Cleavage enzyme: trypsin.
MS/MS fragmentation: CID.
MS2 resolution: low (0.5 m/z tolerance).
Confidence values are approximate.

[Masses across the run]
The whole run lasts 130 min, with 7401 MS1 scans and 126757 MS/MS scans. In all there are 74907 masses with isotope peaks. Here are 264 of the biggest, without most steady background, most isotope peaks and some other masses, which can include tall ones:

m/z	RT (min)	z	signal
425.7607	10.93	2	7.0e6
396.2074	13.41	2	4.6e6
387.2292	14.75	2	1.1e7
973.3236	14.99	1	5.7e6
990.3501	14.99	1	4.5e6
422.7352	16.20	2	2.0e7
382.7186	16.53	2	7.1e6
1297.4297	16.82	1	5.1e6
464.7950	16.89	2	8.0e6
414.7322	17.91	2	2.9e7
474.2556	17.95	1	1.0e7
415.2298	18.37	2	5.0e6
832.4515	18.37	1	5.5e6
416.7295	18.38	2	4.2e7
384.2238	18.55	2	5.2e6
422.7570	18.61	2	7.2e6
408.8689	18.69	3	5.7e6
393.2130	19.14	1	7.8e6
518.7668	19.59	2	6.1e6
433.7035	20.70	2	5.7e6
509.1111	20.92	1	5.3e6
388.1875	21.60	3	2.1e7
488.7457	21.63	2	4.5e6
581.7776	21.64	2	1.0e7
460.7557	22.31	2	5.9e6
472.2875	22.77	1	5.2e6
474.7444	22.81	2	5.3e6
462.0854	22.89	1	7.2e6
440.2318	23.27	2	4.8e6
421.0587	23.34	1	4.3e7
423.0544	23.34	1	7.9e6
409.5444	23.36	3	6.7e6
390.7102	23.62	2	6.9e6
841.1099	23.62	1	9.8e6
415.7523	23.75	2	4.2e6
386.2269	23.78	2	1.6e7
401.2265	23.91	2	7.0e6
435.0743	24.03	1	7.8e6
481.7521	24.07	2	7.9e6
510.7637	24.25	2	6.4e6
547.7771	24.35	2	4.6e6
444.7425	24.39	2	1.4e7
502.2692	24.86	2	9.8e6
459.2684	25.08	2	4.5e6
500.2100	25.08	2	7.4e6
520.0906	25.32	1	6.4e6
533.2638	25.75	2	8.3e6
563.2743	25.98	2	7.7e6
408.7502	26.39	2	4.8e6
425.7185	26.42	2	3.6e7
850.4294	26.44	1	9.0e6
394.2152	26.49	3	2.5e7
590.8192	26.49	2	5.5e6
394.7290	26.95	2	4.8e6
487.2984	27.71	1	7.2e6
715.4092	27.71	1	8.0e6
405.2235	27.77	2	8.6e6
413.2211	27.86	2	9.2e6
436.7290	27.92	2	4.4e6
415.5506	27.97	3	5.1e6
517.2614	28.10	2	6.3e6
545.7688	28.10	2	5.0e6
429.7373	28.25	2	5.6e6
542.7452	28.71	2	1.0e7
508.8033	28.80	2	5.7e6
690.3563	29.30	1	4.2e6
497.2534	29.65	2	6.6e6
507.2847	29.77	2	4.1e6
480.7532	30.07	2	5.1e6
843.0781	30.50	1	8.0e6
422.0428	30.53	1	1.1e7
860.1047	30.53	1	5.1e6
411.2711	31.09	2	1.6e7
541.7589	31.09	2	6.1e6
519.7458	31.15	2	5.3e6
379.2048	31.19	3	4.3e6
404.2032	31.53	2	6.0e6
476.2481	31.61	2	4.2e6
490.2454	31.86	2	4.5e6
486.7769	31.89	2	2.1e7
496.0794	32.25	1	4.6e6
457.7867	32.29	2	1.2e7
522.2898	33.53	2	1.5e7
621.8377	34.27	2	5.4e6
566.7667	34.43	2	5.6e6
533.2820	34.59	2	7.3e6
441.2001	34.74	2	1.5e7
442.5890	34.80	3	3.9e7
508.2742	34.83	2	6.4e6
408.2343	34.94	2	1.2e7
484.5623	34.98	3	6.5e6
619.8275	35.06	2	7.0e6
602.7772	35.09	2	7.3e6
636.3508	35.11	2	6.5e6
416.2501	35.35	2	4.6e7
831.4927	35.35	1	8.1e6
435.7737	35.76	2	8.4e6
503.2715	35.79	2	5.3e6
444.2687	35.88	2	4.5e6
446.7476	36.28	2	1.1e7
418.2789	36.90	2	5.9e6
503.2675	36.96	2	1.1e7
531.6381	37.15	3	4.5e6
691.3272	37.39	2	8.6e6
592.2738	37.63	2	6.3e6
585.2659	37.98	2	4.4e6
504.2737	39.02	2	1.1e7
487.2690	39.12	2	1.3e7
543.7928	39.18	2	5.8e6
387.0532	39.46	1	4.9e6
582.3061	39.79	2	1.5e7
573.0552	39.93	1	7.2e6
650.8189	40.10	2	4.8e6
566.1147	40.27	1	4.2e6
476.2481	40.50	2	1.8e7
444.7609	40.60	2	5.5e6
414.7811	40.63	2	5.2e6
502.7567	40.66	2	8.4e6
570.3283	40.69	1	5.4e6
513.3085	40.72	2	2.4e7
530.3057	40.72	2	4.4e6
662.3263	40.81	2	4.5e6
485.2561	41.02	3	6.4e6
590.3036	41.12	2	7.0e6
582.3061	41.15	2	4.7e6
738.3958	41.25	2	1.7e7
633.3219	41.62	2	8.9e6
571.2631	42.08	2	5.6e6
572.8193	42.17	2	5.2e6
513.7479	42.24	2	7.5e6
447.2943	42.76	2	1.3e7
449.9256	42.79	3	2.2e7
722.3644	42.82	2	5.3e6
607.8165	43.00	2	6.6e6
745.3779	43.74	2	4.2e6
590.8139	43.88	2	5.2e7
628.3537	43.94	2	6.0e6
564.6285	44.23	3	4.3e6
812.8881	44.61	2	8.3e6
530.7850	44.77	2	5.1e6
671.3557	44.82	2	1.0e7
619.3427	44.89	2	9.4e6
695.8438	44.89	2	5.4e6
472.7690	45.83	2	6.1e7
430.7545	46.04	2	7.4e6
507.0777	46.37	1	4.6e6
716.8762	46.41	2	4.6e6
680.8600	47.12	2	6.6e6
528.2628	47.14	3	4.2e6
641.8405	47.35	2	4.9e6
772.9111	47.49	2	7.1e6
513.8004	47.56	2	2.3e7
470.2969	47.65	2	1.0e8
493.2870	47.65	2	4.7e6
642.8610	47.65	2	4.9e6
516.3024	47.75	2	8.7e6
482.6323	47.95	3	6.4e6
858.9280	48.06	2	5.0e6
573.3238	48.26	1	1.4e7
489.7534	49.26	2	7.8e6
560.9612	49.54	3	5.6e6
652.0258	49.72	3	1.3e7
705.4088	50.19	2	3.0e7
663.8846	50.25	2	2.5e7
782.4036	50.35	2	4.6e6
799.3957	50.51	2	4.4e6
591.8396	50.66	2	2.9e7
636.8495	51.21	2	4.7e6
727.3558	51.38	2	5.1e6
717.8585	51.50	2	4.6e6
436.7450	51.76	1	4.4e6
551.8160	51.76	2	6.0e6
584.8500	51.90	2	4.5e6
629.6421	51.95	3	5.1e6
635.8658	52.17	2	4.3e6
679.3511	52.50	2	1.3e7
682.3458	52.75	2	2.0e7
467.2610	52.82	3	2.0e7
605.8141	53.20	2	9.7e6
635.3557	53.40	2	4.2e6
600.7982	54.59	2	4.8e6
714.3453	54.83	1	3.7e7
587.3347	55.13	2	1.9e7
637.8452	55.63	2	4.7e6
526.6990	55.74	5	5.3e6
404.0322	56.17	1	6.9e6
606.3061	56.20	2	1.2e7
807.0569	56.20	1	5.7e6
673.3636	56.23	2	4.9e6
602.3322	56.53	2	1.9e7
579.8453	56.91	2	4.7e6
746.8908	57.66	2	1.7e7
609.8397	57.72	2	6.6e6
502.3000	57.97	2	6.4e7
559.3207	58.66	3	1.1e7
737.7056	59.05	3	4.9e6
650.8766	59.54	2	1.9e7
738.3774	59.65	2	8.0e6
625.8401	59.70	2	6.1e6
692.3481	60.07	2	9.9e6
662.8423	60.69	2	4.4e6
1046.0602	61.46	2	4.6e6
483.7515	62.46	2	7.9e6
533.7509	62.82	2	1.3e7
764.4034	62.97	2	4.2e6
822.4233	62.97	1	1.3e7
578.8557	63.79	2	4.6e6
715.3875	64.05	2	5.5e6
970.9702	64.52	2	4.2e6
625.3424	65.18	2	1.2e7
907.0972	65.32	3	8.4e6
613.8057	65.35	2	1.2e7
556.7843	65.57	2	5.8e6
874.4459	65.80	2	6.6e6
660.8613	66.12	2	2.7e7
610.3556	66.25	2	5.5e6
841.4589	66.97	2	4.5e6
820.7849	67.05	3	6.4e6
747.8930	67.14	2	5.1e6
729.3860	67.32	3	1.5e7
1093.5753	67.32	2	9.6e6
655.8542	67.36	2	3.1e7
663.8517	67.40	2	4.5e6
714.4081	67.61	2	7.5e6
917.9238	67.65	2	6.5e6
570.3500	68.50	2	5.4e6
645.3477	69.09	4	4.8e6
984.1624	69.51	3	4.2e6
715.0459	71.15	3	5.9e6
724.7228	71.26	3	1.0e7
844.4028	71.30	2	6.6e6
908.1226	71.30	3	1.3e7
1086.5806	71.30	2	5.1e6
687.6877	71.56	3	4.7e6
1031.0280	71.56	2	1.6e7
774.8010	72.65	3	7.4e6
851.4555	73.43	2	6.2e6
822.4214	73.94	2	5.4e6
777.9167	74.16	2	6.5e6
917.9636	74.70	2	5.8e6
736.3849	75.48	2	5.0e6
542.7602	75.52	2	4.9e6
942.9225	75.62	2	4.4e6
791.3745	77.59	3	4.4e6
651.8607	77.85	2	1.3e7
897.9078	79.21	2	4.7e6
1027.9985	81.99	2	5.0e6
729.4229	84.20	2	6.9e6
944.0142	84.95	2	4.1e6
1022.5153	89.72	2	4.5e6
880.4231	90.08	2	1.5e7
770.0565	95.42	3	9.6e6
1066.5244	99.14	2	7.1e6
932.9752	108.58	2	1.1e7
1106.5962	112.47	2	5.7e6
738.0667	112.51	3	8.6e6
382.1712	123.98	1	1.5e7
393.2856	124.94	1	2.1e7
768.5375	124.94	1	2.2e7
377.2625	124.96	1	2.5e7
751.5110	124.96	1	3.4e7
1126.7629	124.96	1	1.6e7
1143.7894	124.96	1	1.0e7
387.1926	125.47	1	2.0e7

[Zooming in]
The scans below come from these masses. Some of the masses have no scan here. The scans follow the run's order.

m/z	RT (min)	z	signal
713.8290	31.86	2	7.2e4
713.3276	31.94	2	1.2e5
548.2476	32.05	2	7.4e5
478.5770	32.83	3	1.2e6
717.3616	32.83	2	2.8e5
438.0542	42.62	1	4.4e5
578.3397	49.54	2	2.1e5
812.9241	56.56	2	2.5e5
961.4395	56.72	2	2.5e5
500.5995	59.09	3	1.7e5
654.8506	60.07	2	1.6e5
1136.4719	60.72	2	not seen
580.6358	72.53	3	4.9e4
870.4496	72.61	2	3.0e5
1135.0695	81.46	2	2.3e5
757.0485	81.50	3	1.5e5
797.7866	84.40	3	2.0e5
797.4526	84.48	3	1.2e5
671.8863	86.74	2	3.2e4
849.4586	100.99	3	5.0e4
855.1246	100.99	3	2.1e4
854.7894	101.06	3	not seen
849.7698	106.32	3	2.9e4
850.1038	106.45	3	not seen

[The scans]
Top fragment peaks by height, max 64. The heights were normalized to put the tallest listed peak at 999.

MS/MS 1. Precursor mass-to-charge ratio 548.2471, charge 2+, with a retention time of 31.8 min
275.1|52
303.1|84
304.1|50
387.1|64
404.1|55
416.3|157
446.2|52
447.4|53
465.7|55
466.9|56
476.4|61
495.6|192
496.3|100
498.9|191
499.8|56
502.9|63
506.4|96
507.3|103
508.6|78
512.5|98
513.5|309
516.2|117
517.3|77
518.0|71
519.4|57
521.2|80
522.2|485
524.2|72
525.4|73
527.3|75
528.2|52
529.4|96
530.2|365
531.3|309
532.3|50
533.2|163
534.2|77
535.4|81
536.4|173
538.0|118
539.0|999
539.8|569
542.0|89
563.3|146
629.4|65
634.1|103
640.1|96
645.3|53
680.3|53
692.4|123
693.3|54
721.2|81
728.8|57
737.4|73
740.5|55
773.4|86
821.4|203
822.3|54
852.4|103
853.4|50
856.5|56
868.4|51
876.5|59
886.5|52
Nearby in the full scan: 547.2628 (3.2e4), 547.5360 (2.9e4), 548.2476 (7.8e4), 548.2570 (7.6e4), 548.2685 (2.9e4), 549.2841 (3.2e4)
Suggested sequence: C[Carbamidomethyl]NEEFLQR 98%
Matched peaks:
303.1,y(2) +QR
416.3,y(3) +L
563.3,y(4) +F
692.4,y(5) +E
821.4,y(6) +E
275.1,b(2) +C[Carbamidomethyl]N
404.1,b(3) +E
533.2,b(4) +E
680.3,b(5) +F
387.1,b(3)-NH3
516.2,b(4)-NH3
539.0,parent-H2O^2+
534.2,b(4) isotope
693.3,y(5) isotope
822.3,y(6) isotope

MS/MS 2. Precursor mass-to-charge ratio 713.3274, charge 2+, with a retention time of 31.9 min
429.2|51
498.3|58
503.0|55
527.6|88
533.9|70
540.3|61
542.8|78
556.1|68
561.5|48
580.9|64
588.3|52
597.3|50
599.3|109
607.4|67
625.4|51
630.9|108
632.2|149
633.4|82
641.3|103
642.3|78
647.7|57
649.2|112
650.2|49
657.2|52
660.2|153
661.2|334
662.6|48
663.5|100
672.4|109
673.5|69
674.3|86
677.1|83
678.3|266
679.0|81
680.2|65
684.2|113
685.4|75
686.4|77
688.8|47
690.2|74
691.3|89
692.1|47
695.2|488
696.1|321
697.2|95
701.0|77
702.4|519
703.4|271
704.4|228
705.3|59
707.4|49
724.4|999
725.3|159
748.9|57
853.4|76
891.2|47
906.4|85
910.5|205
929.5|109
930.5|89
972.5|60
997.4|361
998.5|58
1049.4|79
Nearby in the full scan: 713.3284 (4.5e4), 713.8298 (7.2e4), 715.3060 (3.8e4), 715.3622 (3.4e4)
Suggested sequence: IDAESGEPSYTTR 99%
Matched peaks:
540.3,y(4)
724.4,y(6) +PS
853.4,y(7) +E
910.5,y(8) +G
997.4,y(9) +S
599.3,y(11)^2+ +AE
429.2,b(4)
702.4,b(7) +SGE
1049.4,b(10) +PSY
707.4,y(6)-NH3
498.3,b(5)-H2O
684.2,b(7)-H2O
703.4,b(7) isotope
725.3,y(6) isotope
998.5,y(9) isotope

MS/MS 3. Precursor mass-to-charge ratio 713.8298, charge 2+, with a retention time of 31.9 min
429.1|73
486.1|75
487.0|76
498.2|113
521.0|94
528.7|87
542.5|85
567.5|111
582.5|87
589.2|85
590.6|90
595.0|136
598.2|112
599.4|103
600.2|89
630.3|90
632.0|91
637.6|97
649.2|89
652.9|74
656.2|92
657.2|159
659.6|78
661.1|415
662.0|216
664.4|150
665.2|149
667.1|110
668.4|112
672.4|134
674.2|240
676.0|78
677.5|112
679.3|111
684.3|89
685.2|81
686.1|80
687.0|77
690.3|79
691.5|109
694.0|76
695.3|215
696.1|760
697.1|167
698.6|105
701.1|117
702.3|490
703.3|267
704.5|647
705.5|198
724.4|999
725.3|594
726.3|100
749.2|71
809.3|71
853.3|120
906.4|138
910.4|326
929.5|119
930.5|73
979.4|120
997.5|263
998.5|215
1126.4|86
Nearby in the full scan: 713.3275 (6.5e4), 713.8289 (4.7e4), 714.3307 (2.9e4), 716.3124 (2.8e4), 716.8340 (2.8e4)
Suggested sequence: IDAESGEPSYTTR as its M+1 isotope 99%
Matched peaks:
724.4,y(6)
853.3,y(7) +E
910.4,y(8) +G
997.5,y(9) +S
1126.4,y(10) +E
429.1,b(4)
702.3,b(7) +SGE
498.2,b(5)-H2O
684.3,b(7)-H2O
704.5,parent-H2O^2+
703.3,b(7) isotope
725.3,y(6) isotope

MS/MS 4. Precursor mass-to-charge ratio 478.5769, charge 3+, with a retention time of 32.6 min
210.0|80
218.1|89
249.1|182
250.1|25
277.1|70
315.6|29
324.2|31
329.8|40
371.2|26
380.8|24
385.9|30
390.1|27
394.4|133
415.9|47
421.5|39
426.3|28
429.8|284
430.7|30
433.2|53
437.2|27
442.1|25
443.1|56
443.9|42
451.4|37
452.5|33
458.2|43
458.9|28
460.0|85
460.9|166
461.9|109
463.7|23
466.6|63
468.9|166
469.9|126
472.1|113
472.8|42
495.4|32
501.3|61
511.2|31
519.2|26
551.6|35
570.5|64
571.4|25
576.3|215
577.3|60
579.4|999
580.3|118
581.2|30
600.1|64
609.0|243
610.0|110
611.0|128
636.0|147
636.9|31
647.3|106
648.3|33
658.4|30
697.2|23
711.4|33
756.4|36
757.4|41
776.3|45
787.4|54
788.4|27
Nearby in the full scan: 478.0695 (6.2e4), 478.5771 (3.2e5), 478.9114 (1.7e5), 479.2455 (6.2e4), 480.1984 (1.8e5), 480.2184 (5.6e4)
Suggested sequence: YIRPQEAGWDAK 99%
Matched peaks:
218.1,y(2) +AK
519.2,y(4) +WD
576.3,y(5) +G
647.3,y(6) +A
776.3,y(7) +E
579.4,y(10)^2+ +RPQ
277.1,b(2) +YI
433.2,b(3) +R
658.4,b(5) +PQ
787.4,b(6) +E
394.4,b(6)^2+
429.8,b(7)^2+ +A
609.0,b(10)^2+ +GWD
249.1,a(2)
577.3,y(5) isotope
648.3,y(6) isotope
788.4,b(6) isotope

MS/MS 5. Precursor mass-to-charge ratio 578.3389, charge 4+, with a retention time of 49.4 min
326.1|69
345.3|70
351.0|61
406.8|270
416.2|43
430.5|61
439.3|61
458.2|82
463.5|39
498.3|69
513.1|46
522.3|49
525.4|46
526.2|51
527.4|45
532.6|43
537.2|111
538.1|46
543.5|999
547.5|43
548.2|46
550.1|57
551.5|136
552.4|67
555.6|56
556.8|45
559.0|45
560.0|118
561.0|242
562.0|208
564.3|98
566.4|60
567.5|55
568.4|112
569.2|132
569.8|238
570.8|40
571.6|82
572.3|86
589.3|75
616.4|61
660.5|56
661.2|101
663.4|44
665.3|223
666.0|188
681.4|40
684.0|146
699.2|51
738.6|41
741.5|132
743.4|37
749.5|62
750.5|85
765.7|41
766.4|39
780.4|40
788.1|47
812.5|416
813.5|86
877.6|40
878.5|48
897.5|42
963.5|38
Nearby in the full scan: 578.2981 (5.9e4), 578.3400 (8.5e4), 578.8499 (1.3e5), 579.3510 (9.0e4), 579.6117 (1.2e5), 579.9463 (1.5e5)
Suggested sequence: unidentified

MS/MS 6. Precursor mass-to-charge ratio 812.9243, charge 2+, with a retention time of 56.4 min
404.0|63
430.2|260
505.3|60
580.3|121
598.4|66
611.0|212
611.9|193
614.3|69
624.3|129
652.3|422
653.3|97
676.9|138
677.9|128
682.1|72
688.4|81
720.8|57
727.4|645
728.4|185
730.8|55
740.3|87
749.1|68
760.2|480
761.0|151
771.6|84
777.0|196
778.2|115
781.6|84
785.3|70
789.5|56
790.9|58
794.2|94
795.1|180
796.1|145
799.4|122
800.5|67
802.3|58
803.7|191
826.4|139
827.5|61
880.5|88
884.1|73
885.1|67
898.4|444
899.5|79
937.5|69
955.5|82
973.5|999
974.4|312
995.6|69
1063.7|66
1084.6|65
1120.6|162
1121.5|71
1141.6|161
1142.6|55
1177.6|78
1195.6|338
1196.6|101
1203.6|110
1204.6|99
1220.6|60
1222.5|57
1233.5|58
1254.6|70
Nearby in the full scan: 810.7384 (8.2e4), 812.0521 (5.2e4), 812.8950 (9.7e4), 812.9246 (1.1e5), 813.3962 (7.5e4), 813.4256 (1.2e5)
Suggested sequence: LAGELGEEVPSLPEGK 99%
Matched peaks:
430.2,y(4)
727.4,y(7) +PSL
826.4,y(8) +V
955.5,y(9) +E
1084.6,y(10) +E
1141.6,y(11) +G
1254.6,y(12) +L
720.8,y(14)^2+ +GE
799.4,b(8)
898.4,b(9) +V
995.6,b(10) +P
1195.6,b(12) +SL
937.5,y(9)-H2O
652.3,b(7)-H2O
880.5,b(9)-H2O
1177.6,b(12)-H2O
803.7,parent-H2O^2+
653.3,b(7)-H2O isotope
728.4,y(7) isotope
800.5,b(8) isotope
827.5,y(8) isotope
899.5,b(9) isotope
1142.6,y(11) isotope
1196.6,b(12) isotope

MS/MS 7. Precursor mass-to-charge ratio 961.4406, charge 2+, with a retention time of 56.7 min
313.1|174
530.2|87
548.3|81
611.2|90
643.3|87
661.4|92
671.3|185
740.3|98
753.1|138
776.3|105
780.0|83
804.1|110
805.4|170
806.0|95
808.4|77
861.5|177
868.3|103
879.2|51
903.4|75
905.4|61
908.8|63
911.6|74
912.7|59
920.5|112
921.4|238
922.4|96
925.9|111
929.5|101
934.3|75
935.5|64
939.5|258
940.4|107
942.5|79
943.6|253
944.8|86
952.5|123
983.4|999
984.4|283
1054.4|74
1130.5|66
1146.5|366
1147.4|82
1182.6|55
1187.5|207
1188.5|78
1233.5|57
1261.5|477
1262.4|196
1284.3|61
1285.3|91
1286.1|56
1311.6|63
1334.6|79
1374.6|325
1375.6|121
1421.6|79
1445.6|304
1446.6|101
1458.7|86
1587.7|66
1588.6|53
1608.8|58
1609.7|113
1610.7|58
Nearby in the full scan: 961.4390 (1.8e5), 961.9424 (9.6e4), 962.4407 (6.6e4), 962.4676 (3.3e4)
Suggested sequence: LSYIALDYDQEM[Oxidation]ETSK 99%
Matched peaks:
611.2,y(5)
740.3,y(6) +E
868.3,y(7) +Q
983.4,y(8) +D
1146.5,y(9) +Y
1261.5,y(10) +D
1374.6,y(11) +L
1445.6,y(12) +A
780.0,y(13)^2+ +I
861.5,y(14)^2+ +Y
905.4,y(15)^2+ +S
548.3,b(5)
661.4,b(6) +L
776.3,b(7) +D
939.5,b(8) +Y
1054.4,b(9) +D
1182.6,b(10) +Q
1311.6,b(11) +E
1458.7,b(12) +M[Oxidation]
1587.7,b(13) +E
530.2,b(5)-H2O
643.3,b(6)-H2O
921.4,b(8)-H2O
952.5,parent-H2O^2+
922.4,b(8)-H2O isotope
940.4,b(8) isotope
984.4,y(8) isotope
1147.4,y(9) isotope
1262.4,y(10) isotope
1375.6,y(11) isotope
1446.6,y(12) isotope
1588.6,b(13) isotope

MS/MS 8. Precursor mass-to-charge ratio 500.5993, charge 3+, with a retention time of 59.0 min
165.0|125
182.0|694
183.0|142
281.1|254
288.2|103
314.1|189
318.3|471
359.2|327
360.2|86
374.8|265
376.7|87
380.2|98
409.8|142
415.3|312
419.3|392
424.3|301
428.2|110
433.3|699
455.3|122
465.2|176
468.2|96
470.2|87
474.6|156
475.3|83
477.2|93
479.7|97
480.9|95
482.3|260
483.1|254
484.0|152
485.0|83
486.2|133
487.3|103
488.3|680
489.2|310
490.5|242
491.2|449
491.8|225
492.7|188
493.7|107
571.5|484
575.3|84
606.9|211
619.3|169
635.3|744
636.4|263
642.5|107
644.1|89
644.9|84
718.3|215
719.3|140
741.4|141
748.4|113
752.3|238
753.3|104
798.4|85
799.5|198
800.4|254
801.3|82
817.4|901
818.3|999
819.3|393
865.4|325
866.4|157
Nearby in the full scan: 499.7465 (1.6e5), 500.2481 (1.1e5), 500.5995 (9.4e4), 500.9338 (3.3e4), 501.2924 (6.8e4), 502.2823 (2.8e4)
Suggested sequence: SEGHEVLLFEALR 99%
Matched peaks:
288.2,y(2) +LR
359.2,y(3) +A
488.3,y(4) +E
635.3,y(5) +F
318.3,y(5)^2+
748.4,y(6) +L
374.8,y(6)^2+
642.5,y(11)^2+
752.3,b(7)
376.7,b(7)^2+
865.4,b(8) +L
433.3,b(8)^2+
571.5,b(10)^2+ +FE
606.9,b(11)^2+ +A
470.2,y(4)-H2O
424.3,b(8)-H2O^2+
360.2,y(3) isotope
636.4,y(5) isotope
753.3,b(7) isotope
866.4,b(8) isotope

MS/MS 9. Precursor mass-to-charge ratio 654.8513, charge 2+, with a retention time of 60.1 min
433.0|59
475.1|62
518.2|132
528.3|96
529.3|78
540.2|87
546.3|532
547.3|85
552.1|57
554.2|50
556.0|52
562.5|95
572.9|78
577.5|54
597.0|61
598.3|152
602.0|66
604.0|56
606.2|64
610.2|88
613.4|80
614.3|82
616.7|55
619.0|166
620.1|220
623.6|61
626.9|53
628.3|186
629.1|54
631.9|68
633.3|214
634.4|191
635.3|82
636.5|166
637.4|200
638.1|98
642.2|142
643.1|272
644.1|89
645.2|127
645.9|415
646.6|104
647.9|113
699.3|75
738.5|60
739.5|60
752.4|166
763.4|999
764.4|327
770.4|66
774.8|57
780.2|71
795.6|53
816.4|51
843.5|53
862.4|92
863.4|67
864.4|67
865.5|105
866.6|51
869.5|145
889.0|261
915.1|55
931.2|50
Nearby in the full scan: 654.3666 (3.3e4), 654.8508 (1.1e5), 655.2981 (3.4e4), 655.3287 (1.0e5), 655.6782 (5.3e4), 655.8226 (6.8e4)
Suggested sequence: LADFVPLTNYR 65%; something else 35%
Matched peaks:
763.4,y(6)
862.4,y(7) +V
598.3,y(10)^2+ +ADF
546.3,b(5)
643.1,b(6) +P
528.3,b(5)-H2O
738.5,b(7)-H2O
645.9,parent-H2O^2+
547.3,b(5) isotope
644.1,b(6) isotope
764.4,y(6) isotope

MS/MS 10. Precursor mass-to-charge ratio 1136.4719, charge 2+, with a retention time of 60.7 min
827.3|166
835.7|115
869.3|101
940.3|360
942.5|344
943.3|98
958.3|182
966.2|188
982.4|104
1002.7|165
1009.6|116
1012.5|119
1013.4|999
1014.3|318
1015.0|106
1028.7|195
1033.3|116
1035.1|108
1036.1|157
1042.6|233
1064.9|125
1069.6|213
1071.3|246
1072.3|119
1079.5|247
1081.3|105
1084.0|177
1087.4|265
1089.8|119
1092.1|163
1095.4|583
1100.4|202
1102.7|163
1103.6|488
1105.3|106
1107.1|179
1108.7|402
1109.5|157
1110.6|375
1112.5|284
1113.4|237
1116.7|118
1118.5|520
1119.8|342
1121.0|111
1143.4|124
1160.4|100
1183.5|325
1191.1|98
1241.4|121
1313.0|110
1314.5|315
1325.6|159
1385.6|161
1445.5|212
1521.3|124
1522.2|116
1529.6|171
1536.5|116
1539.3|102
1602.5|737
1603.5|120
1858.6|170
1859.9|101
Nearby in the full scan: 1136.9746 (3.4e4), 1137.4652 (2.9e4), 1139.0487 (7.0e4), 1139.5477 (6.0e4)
Suggested sequence: EQGVNEDDAMAVADMEYGAEK 90%
Matched peaks:
827.3,y(7)
942.5,y(8) +D
1013.4,y(9) +A
1112.5,y(10) +V
1183.5,y(11) +A
1314.5,y(12) +M
1385.6,y(13) +A
1858.6,y(17)
958.3,b(9)
1160.4,b(11) +MA
1445.5,b(14) +VAD
869.3,b(8)-H2O
940.3,b(9)-H2O
1143.4,b(11)-NH3
943.3,y(8) isotope
1014.3,y(9) isotope
1113.4,y(10) isotope

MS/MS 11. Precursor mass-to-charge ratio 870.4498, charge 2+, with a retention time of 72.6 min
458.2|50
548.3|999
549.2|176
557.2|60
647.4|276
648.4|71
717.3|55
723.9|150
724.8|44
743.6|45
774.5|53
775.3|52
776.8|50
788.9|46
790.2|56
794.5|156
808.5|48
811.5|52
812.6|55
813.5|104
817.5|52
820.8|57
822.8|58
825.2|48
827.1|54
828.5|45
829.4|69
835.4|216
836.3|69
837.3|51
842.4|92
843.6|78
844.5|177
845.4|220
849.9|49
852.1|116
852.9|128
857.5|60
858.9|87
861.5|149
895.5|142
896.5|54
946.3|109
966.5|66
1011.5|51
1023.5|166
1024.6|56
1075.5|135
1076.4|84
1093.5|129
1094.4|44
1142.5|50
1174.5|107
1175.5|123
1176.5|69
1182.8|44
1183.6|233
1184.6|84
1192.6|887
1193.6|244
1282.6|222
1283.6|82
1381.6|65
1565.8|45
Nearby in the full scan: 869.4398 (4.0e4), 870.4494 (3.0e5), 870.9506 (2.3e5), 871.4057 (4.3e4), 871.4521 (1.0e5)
Suggested sequence: NPFVVC[Carbamidomethyl]GATFVPIYR 99%
Matched peaks:
548.3,y(4)
647.4,y(5) +V
794.5,y(6) +F
895.5,y(7) +T
966.5,y(8) +A
1023.5,y(9) +G
1183.6,y(10) +C[Carbamidomethyl]
1282.6,y(11) +V
1381.6,y(12) +V
813.5,y(14)^2+ +PF
458.2,b(4)
557.2,b(5) +V
717.3,b(6) +C[Carbamidomethyl]
845.4,b(8) +GA
946.3,b(9) +T
1093.5,b(10) +F
1192.6,b(11) +V
1565.8,b(14) +PIY
828.5,b(8)-NH3
1075.5,b(10)-H2O
1174.5,b(11)-H2O
1175.5,b(11)-NH3
817.5,a(8)
861.5,parent-H2O^2+
549.2,y(4) isotope
648.4,y(5) isotope
896.5,y(7) isotope
1024.6,y(9) isotope
1076.4,b(10)-H2O isotope
1094.4,b(10) isotope
1176.5,b(11)-NH3 isotope
1184.6,y(10) isotope
1193.6,b(11) isotope
1283.6,y(11) isotope

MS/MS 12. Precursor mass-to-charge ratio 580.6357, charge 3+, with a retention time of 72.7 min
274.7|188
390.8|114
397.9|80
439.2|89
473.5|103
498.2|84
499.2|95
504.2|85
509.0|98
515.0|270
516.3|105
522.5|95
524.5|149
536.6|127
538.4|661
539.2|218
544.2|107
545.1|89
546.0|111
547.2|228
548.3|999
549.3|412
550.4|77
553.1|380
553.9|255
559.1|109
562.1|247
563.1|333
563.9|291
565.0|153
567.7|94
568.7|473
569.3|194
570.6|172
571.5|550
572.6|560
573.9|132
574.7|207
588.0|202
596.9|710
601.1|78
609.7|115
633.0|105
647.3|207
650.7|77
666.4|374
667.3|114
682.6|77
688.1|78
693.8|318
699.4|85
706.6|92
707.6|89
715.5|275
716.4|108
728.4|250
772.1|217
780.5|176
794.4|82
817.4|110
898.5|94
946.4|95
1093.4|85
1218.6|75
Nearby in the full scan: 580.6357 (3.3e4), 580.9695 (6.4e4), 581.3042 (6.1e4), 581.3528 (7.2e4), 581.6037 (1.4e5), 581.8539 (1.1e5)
Same neutral mass as scan 11, in a different charge state and at about the same time. Shared peaks include that scan's b(9), b(10), y(4), y(5) and y(6).
Suggested sequence: NPFVVC[Carbamidomethyl]GATFVPIYR 60%; something else 40%
Matched peaks:
548.3,y(4)
274.7,y(4)^2+
647.3,y(5) +V
794.4,y(6) +F
397.9,y(6)^2+
946.4,b(9)
1093.4,b(10) +F
547.2,b(10)^2+
596.9,b(11)^2+ +V
682.6,y(12)-H2O^2+
699.4,b(6)-H2O
538.4,b(10)-H2O^2+
588.0,b(11)-H2O^2+
574.7,parent-H2O^3+
549.3,y(4) isotope

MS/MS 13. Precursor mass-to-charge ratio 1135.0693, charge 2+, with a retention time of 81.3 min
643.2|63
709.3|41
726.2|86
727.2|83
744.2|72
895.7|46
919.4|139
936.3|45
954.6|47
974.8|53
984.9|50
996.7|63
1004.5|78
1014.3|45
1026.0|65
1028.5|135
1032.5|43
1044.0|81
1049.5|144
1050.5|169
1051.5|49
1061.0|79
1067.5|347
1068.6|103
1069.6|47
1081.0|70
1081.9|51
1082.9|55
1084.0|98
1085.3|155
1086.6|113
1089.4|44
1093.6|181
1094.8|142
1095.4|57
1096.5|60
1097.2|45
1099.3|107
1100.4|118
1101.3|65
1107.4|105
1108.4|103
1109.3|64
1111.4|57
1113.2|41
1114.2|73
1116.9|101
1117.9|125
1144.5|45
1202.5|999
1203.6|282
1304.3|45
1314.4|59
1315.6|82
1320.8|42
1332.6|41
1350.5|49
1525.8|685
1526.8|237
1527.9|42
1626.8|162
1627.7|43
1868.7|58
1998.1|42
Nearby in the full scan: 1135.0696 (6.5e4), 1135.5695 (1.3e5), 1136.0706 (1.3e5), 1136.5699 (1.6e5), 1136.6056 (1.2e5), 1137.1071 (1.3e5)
Suggested sequence: NYFAFTPLLPSVTC[Carbamidomethyl]GTVEPR 90%
Matched peaks:
919.4,y(8)
1202.5,y(11) +PSV
1315.6,y(12) +L
1525.8,y(14) +PL
1626.8,y(15) +T
996.7,y(18)^2+ +FAF
643.2,b(5)
744.2,b(6) +T
954.6,b(8) +PL
1067.5,b(9) +L
726.2,b(6)-H2O
936.3,b(8)-H2O
1049.5,b(9)-H2O
1050.5,b(9)-NH3
1332.6,b(12)-H2O
1051.5,b(9)-NH3 isotope
1068.6,b(9) isotope
1203.6,y(11) isotope
1526.8,y(14) isotope
1627.7,y(15) isotope

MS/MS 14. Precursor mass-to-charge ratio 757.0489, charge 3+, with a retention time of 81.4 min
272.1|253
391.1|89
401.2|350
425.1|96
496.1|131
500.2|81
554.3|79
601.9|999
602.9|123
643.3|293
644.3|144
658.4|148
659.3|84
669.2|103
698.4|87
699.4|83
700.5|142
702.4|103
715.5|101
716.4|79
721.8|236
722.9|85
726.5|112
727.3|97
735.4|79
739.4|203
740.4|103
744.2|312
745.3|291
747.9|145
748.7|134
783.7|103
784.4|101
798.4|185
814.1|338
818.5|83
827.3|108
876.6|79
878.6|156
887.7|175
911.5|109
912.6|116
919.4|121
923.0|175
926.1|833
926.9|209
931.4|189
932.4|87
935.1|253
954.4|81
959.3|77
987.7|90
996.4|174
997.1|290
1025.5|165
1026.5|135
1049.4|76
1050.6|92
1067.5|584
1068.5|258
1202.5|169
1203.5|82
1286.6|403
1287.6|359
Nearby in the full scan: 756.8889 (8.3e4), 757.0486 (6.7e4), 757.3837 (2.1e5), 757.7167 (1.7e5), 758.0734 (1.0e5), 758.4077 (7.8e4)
The same neutral mass as scan 13, at another charge and at about the same time. Recurring here: that scan's b(5), b(6), b(8), b(9), y(8), y(11) and y(18)^2+.
Suggested sequence: NYFAFTPLLPSVTC[Carbamidomethyl]GTVEPR 99%
Matched peaks:
272.1,y(2) +PR
401.2,y(3) +E
500.2,y(4) +V
818.5,y(7) +C[Carbamidomethyl]GT
919.4,y(8) +T
1202.5,y(11) +PSV
601.9,y(11)^2+
814.1,y(15)^2+
887.7,y(16)^2+ +F
923.0,y(17)^2+ +A
996.4,y(18)^2+ +F
425.1,b(3) +NYF
496.1,b(4) +A
643.3,b(5) +F
744.2,b(6) +T
954.4,b(8) +PL
1067.5,b(9) +L
726.5,b(13)^2+
935.1,b(17)^2+
987.7,y(18)-H2O^2+
1049.4,b(9)-H2O
876.6,b(16)-H2O^2+
926.1,b(17)-H2O^2+
658.4,y(6) or y(12)^2+
644.3,b(5) isotope
1068.5,b(9) isotope
1203.5,y(11) isotope

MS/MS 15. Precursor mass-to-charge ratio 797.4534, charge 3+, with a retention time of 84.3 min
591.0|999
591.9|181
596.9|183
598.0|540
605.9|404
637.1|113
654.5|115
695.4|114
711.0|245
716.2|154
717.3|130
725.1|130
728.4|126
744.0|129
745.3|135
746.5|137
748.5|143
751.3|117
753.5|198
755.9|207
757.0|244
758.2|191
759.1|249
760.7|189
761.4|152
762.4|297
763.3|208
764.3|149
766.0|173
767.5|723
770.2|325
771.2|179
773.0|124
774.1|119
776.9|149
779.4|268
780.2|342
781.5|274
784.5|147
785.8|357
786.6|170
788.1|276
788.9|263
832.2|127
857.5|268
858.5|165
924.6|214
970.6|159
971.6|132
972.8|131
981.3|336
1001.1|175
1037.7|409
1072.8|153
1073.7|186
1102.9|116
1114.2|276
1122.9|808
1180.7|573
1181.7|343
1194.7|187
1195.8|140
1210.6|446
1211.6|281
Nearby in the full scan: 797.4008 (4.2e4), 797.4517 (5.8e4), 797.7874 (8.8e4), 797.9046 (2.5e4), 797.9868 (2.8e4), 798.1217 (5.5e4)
Suggested sequence: VSSQFSHPNLLPLLENAIIAVK 99%
Matched peaks:
728.4,y(7)
857.5,y(8) +E
970.6,y(9) +L
1180.7,y(11) +PL
591.0,y(11)^2+
1102.9,y(20)^2+
1210.6,b(11)
605.9,b(11)^2+
654.5,b(12)^2+ +P
711.0,b(13)^2+ +L
767.5,b(14)^2+ +L
832.2,b(15)^2+ +E
924.6,b(17)^2+ +NA
981.3,b(18)^2+ +I
1037.7,b(19)^2+ +I
1122.9,b(21)^2+ +AV
858.5,y(8) isotope
1181.7,y(11) isotope
1211.6,b(11) isotope

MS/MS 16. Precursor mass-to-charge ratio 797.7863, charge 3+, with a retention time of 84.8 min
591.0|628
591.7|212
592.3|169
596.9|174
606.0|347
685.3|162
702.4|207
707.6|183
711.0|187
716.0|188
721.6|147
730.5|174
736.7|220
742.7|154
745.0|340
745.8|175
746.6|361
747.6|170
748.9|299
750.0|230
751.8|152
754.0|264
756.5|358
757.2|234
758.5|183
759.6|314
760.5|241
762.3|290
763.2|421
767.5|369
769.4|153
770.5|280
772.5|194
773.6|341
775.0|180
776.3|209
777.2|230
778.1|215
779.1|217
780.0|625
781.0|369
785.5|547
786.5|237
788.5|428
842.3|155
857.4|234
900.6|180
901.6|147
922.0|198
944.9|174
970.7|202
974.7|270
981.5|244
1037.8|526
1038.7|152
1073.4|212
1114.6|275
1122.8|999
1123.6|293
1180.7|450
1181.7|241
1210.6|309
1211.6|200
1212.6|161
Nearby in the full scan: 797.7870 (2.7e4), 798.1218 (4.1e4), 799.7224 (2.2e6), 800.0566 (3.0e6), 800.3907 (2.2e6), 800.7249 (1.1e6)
Suggested sequence: VSSQFSHPNLLPLLENAIIAVK as its M+1 isotope 80%; something else 20%
Matched peaks:
857.4,y(8)
970.7,y(9) +L
1180.7,y(11) +PL
591.0,y(11)^2+
1210.6,b(11)
606.0,b(11)^2+
711.0,b(13)^2+ +PL
767.5,b(14)^2+ +L
1037.8,b(19)^2+
1073.4,b(20)^2+ +A
1122.8,b(21)^2+ +V
1181.7,y(11) isotope
1211.6,b(11) isotope

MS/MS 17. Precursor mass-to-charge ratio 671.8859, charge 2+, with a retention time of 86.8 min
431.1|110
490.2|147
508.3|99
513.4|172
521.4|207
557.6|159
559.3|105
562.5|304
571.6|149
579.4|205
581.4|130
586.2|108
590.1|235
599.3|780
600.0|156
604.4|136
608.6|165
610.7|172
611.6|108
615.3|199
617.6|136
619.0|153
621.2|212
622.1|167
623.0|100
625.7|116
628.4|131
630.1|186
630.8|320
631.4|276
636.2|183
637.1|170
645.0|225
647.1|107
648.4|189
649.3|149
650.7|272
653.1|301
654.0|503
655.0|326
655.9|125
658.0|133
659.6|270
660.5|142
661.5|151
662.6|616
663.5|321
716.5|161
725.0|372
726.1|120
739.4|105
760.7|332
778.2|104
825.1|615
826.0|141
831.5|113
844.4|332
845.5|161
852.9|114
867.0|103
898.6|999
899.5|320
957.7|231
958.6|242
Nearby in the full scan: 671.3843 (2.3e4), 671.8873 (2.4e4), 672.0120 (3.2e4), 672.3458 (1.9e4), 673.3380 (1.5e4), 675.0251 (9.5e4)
Suggested sequence: EVGVLGALLDDLK as its M+1 isotope 50%; something else 50%
Matched peaks:
490.2,y(4)
716.5,y(6) +LL
844.4,y(8) +GA
957.7,y(9) +L
739.4,b(8)
662.6,parent-H2O^2+
845.5,y(8) isotope

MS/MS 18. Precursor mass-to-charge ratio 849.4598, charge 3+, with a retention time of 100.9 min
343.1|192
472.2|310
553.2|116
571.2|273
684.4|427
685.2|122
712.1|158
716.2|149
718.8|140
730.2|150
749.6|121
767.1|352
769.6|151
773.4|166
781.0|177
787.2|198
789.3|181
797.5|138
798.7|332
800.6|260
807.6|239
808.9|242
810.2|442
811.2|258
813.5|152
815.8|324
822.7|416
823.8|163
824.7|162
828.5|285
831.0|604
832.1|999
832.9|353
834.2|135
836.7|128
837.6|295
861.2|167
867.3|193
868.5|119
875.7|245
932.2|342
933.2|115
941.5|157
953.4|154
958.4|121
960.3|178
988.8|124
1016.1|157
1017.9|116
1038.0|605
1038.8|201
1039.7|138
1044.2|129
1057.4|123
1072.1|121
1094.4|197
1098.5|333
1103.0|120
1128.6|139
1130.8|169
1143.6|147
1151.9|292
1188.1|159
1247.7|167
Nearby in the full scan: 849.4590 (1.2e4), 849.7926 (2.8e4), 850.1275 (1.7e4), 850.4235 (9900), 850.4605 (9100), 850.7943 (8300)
Suggested sequence: TALVDAASVSSLMTTTEAIIVEVPK 99%
Matched peaks:
343.1,y(3) +VPK
472.2,y(4) +E
684.4,y(6) +IV
797.5,y(7) +I
1098.5,y(10) +TEA
953.4,y(18)^2+
1188.1,y(23)^2+
828.5,b(9)
875.7,b(18)^2+
932.2,b(19)^2+ +I
1038.0,b(21)^2+ +IV
831.0,b(17)-H2O^2+
553.2,b(6)-H2O or y(5)-H2O
571.2,y(5) or b(6)
988.8,y(19)^2+ or b(20)^2+

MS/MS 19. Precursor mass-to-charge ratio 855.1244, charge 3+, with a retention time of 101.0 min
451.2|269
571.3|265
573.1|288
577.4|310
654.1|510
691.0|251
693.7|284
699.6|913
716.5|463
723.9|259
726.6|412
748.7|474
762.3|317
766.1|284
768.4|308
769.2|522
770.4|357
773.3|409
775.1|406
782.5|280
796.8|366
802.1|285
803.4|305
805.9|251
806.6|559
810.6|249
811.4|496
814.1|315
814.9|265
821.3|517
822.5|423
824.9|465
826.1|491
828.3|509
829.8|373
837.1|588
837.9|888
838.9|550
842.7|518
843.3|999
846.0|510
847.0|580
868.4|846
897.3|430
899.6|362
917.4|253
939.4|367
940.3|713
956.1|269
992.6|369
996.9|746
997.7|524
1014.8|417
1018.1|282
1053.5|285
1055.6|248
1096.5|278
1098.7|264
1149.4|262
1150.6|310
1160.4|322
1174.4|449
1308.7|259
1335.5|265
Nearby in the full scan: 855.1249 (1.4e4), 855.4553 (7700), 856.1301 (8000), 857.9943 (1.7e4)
Suggested sequence: TALVDAASVSSLM[Oxidation]TTTEAIIVEVPK as its M+1 isotope 75%; something else 25%
Matched peaks:
868.4,y(8)
1098.7,y(10) +TE
824.9,y(15)^2+
917.4,y(17)^2+ +VS
828.3,b(9)
940.3,b(19)^2+
1160.4,b(23)^2+
723.9,b(15)-H2O^2+
571.3,y(5) or b(6)
996.9,y(19)^2+ or b(20)^2+

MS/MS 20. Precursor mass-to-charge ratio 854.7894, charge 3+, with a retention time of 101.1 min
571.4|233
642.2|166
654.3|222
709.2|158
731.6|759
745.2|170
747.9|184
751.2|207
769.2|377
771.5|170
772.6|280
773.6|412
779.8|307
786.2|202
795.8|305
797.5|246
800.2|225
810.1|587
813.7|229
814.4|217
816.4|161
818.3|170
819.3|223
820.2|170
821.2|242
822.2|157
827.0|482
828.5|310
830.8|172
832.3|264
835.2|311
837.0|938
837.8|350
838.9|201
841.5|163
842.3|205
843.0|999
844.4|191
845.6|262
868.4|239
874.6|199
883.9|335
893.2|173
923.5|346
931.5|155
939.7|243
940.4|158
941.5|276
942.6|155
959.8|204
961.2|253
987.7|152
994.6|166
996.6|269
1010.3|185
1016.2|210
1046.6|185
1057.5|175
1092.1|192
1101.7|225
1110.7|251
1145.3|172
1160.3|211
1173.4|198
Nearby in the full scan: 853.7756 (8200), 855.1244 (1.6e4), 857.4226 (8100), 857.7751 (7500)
Relative to scan 18, the neutral mass is about 15.99 Da heavier. Shared peaks include that scan's b(9) and y(7). Shifted by that mass, divided by the ion's charge: that scan's b(18)^2+ to 883.9, y(18)^2+ to 961.2.
Suggested sequence: TALVDAASVSSLM[Oxidation]TTTEAIIVEVPK 60%; something else 40%
Matched peaks:
797.5,y(7)
961.2,y(18)^2+
828.5,b(9)
883.9,b(18)^2+
1110.7,b(22)^2+
1160.3,b(23)^2+ +V
571.4,y(5) or b(6)
868.4,y(8) or y(16)^2+
996.6,y(19)^2+ or b(20)^2+

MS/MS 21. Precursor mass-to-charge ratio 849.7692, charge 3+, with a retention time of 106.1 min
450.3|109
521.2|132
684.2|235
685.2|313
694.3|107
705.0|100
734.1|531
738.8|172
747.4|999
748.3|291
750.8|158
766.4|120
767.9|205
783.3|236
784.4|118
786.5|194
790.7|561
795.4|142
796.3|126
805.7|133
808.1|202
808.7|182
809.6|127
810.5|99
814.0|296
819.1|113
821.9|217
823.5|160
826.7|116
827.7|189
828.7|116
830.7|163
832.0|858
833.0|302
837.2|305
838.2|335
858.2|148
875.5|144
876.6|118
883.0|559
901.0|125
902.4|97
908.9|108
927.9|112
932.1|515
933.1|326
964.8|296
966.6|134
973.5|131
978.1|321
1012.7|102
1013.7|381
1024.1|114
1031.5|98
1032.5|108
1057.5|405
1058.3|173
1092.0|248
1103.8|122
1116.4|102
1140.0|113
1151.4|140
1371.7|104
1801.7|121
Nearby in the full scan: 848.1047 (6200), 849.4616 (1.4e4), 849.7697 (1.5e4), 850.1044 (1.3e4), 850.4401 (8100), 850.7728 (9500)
Suggested sequence: EVLFLGELEEVLEATQPAEFQR 90%
Matched peaks:
450.3,y(3) +FQR
747.4,y(6) +PAE
875.5,y(7) +Q
973.5,y(17)^2+
1103.8,y(19)^2+ +FL
1371.7,b(12)
786.5,b(14)^2+ +EA
837.2,b(15)^2+ +T
901.0,b(16)^2+ +Q
748.3,y(6) isotope

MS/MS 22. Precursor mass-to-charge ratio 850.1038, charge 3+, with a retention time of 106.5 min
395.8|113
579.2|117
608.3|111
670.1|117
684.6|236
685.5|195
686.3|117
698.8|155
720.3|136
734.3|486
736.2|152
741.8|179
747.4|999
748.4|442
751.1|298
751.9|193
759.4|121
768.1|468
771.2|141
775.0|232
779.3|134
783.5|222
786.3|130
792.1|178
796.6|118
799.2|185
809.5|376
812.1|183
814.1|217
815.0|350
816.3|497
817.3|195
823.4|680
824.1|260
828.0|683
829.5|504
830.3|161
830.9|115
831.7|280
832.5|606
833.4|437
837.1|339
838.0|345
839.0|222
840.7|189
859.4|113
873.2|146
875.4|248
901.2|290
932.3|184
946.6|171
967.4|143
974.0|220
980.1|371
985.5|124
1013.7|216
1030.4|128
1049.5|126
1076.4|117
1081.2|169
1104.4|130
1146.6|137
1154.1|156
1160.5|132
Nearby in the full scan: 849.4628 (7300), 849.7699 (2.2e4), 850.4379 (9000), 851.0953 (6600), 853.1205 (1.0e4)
Suggested sequence: EVLFLGELEEVLEATQPAEFQR as its M+1 isotope 65%; something else 35%
Matched peaks:
579.2,y(4)
747.4,y(6) +PA
875.4,y(7) +Q
759.4,y(13)^2+
824.1,y(14)^2+ +E
786.3,b(14)^2+
837.1,b(15)^2+ +T
901.2,b(16)^2+ +Q
1049.5,b(19)^2+ +PAE
828.0,b(15)-H2O^2+
748.4,y(6) isotope

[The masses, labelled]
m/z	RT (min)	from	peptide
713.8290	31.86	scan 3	IDAESGEPSYTTR as its M+1 isotope
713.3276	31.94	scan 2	IDAESGEPSYTTR
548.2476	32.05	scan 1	C[Carbamidomethyl]NEEFLQR
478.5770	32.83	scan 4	YIRPQEAGWDAK
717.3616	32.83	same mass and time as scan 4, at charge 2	YIRPQEAGWDAK
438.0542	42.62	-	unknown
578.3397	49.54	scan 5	unknown
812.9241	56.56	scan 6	LAGELGEEVPSLPEGK
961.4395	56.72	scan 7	LSYIALDYDQEM[Oxidation]ETSK
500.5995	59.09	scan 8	SEGHEVLLFEALR
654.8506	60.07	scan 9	LADFVPLTNYR (uncertain)
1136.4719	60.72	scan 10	EQGVNEDDAMAVADMEYGAEK
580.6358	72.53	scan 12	NPFVVC[Carbamidomethyl]GATFVPIYR (uncertain)
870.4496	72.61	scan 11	NPFVVC[Carbamidomethyl]GATFVPIYR
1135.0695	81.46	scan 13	NYFAFTPLLPSVTC[Carbamidomethyl]GTVEPR
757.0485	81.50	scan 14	NYFAFTPLLPSVTC[Carbamidomethyl]GTVEPR
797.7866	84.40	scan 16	VSSQFSHPNLLPLLENAIIAVK as its M+1 isotope (uncertain)
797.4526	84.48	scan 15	VSSQFSHPNLLPLLENAIIAVK
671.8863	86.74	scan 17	EVGVLGALLDDLK as its M+1 isotope (only a guess)
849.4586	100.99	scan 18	TALVDAASVSSLMTTTEAIIVEVPK
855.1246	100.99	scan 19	TALVDAASVSSLM[Oxidation]TTTEAIIVEVPK as its M+1 isotope (uncertain)
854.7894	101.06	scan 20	TALVDAASVSSLM[Oxidation]TTTEAIIVEVPK (uncertain)
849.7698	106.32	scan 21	EVLFLGELEEVLEATQPAEFQR
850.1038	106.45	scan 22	EVLFLGELEEVLEATQPAEFQR as its M+1 isotope (uncertain)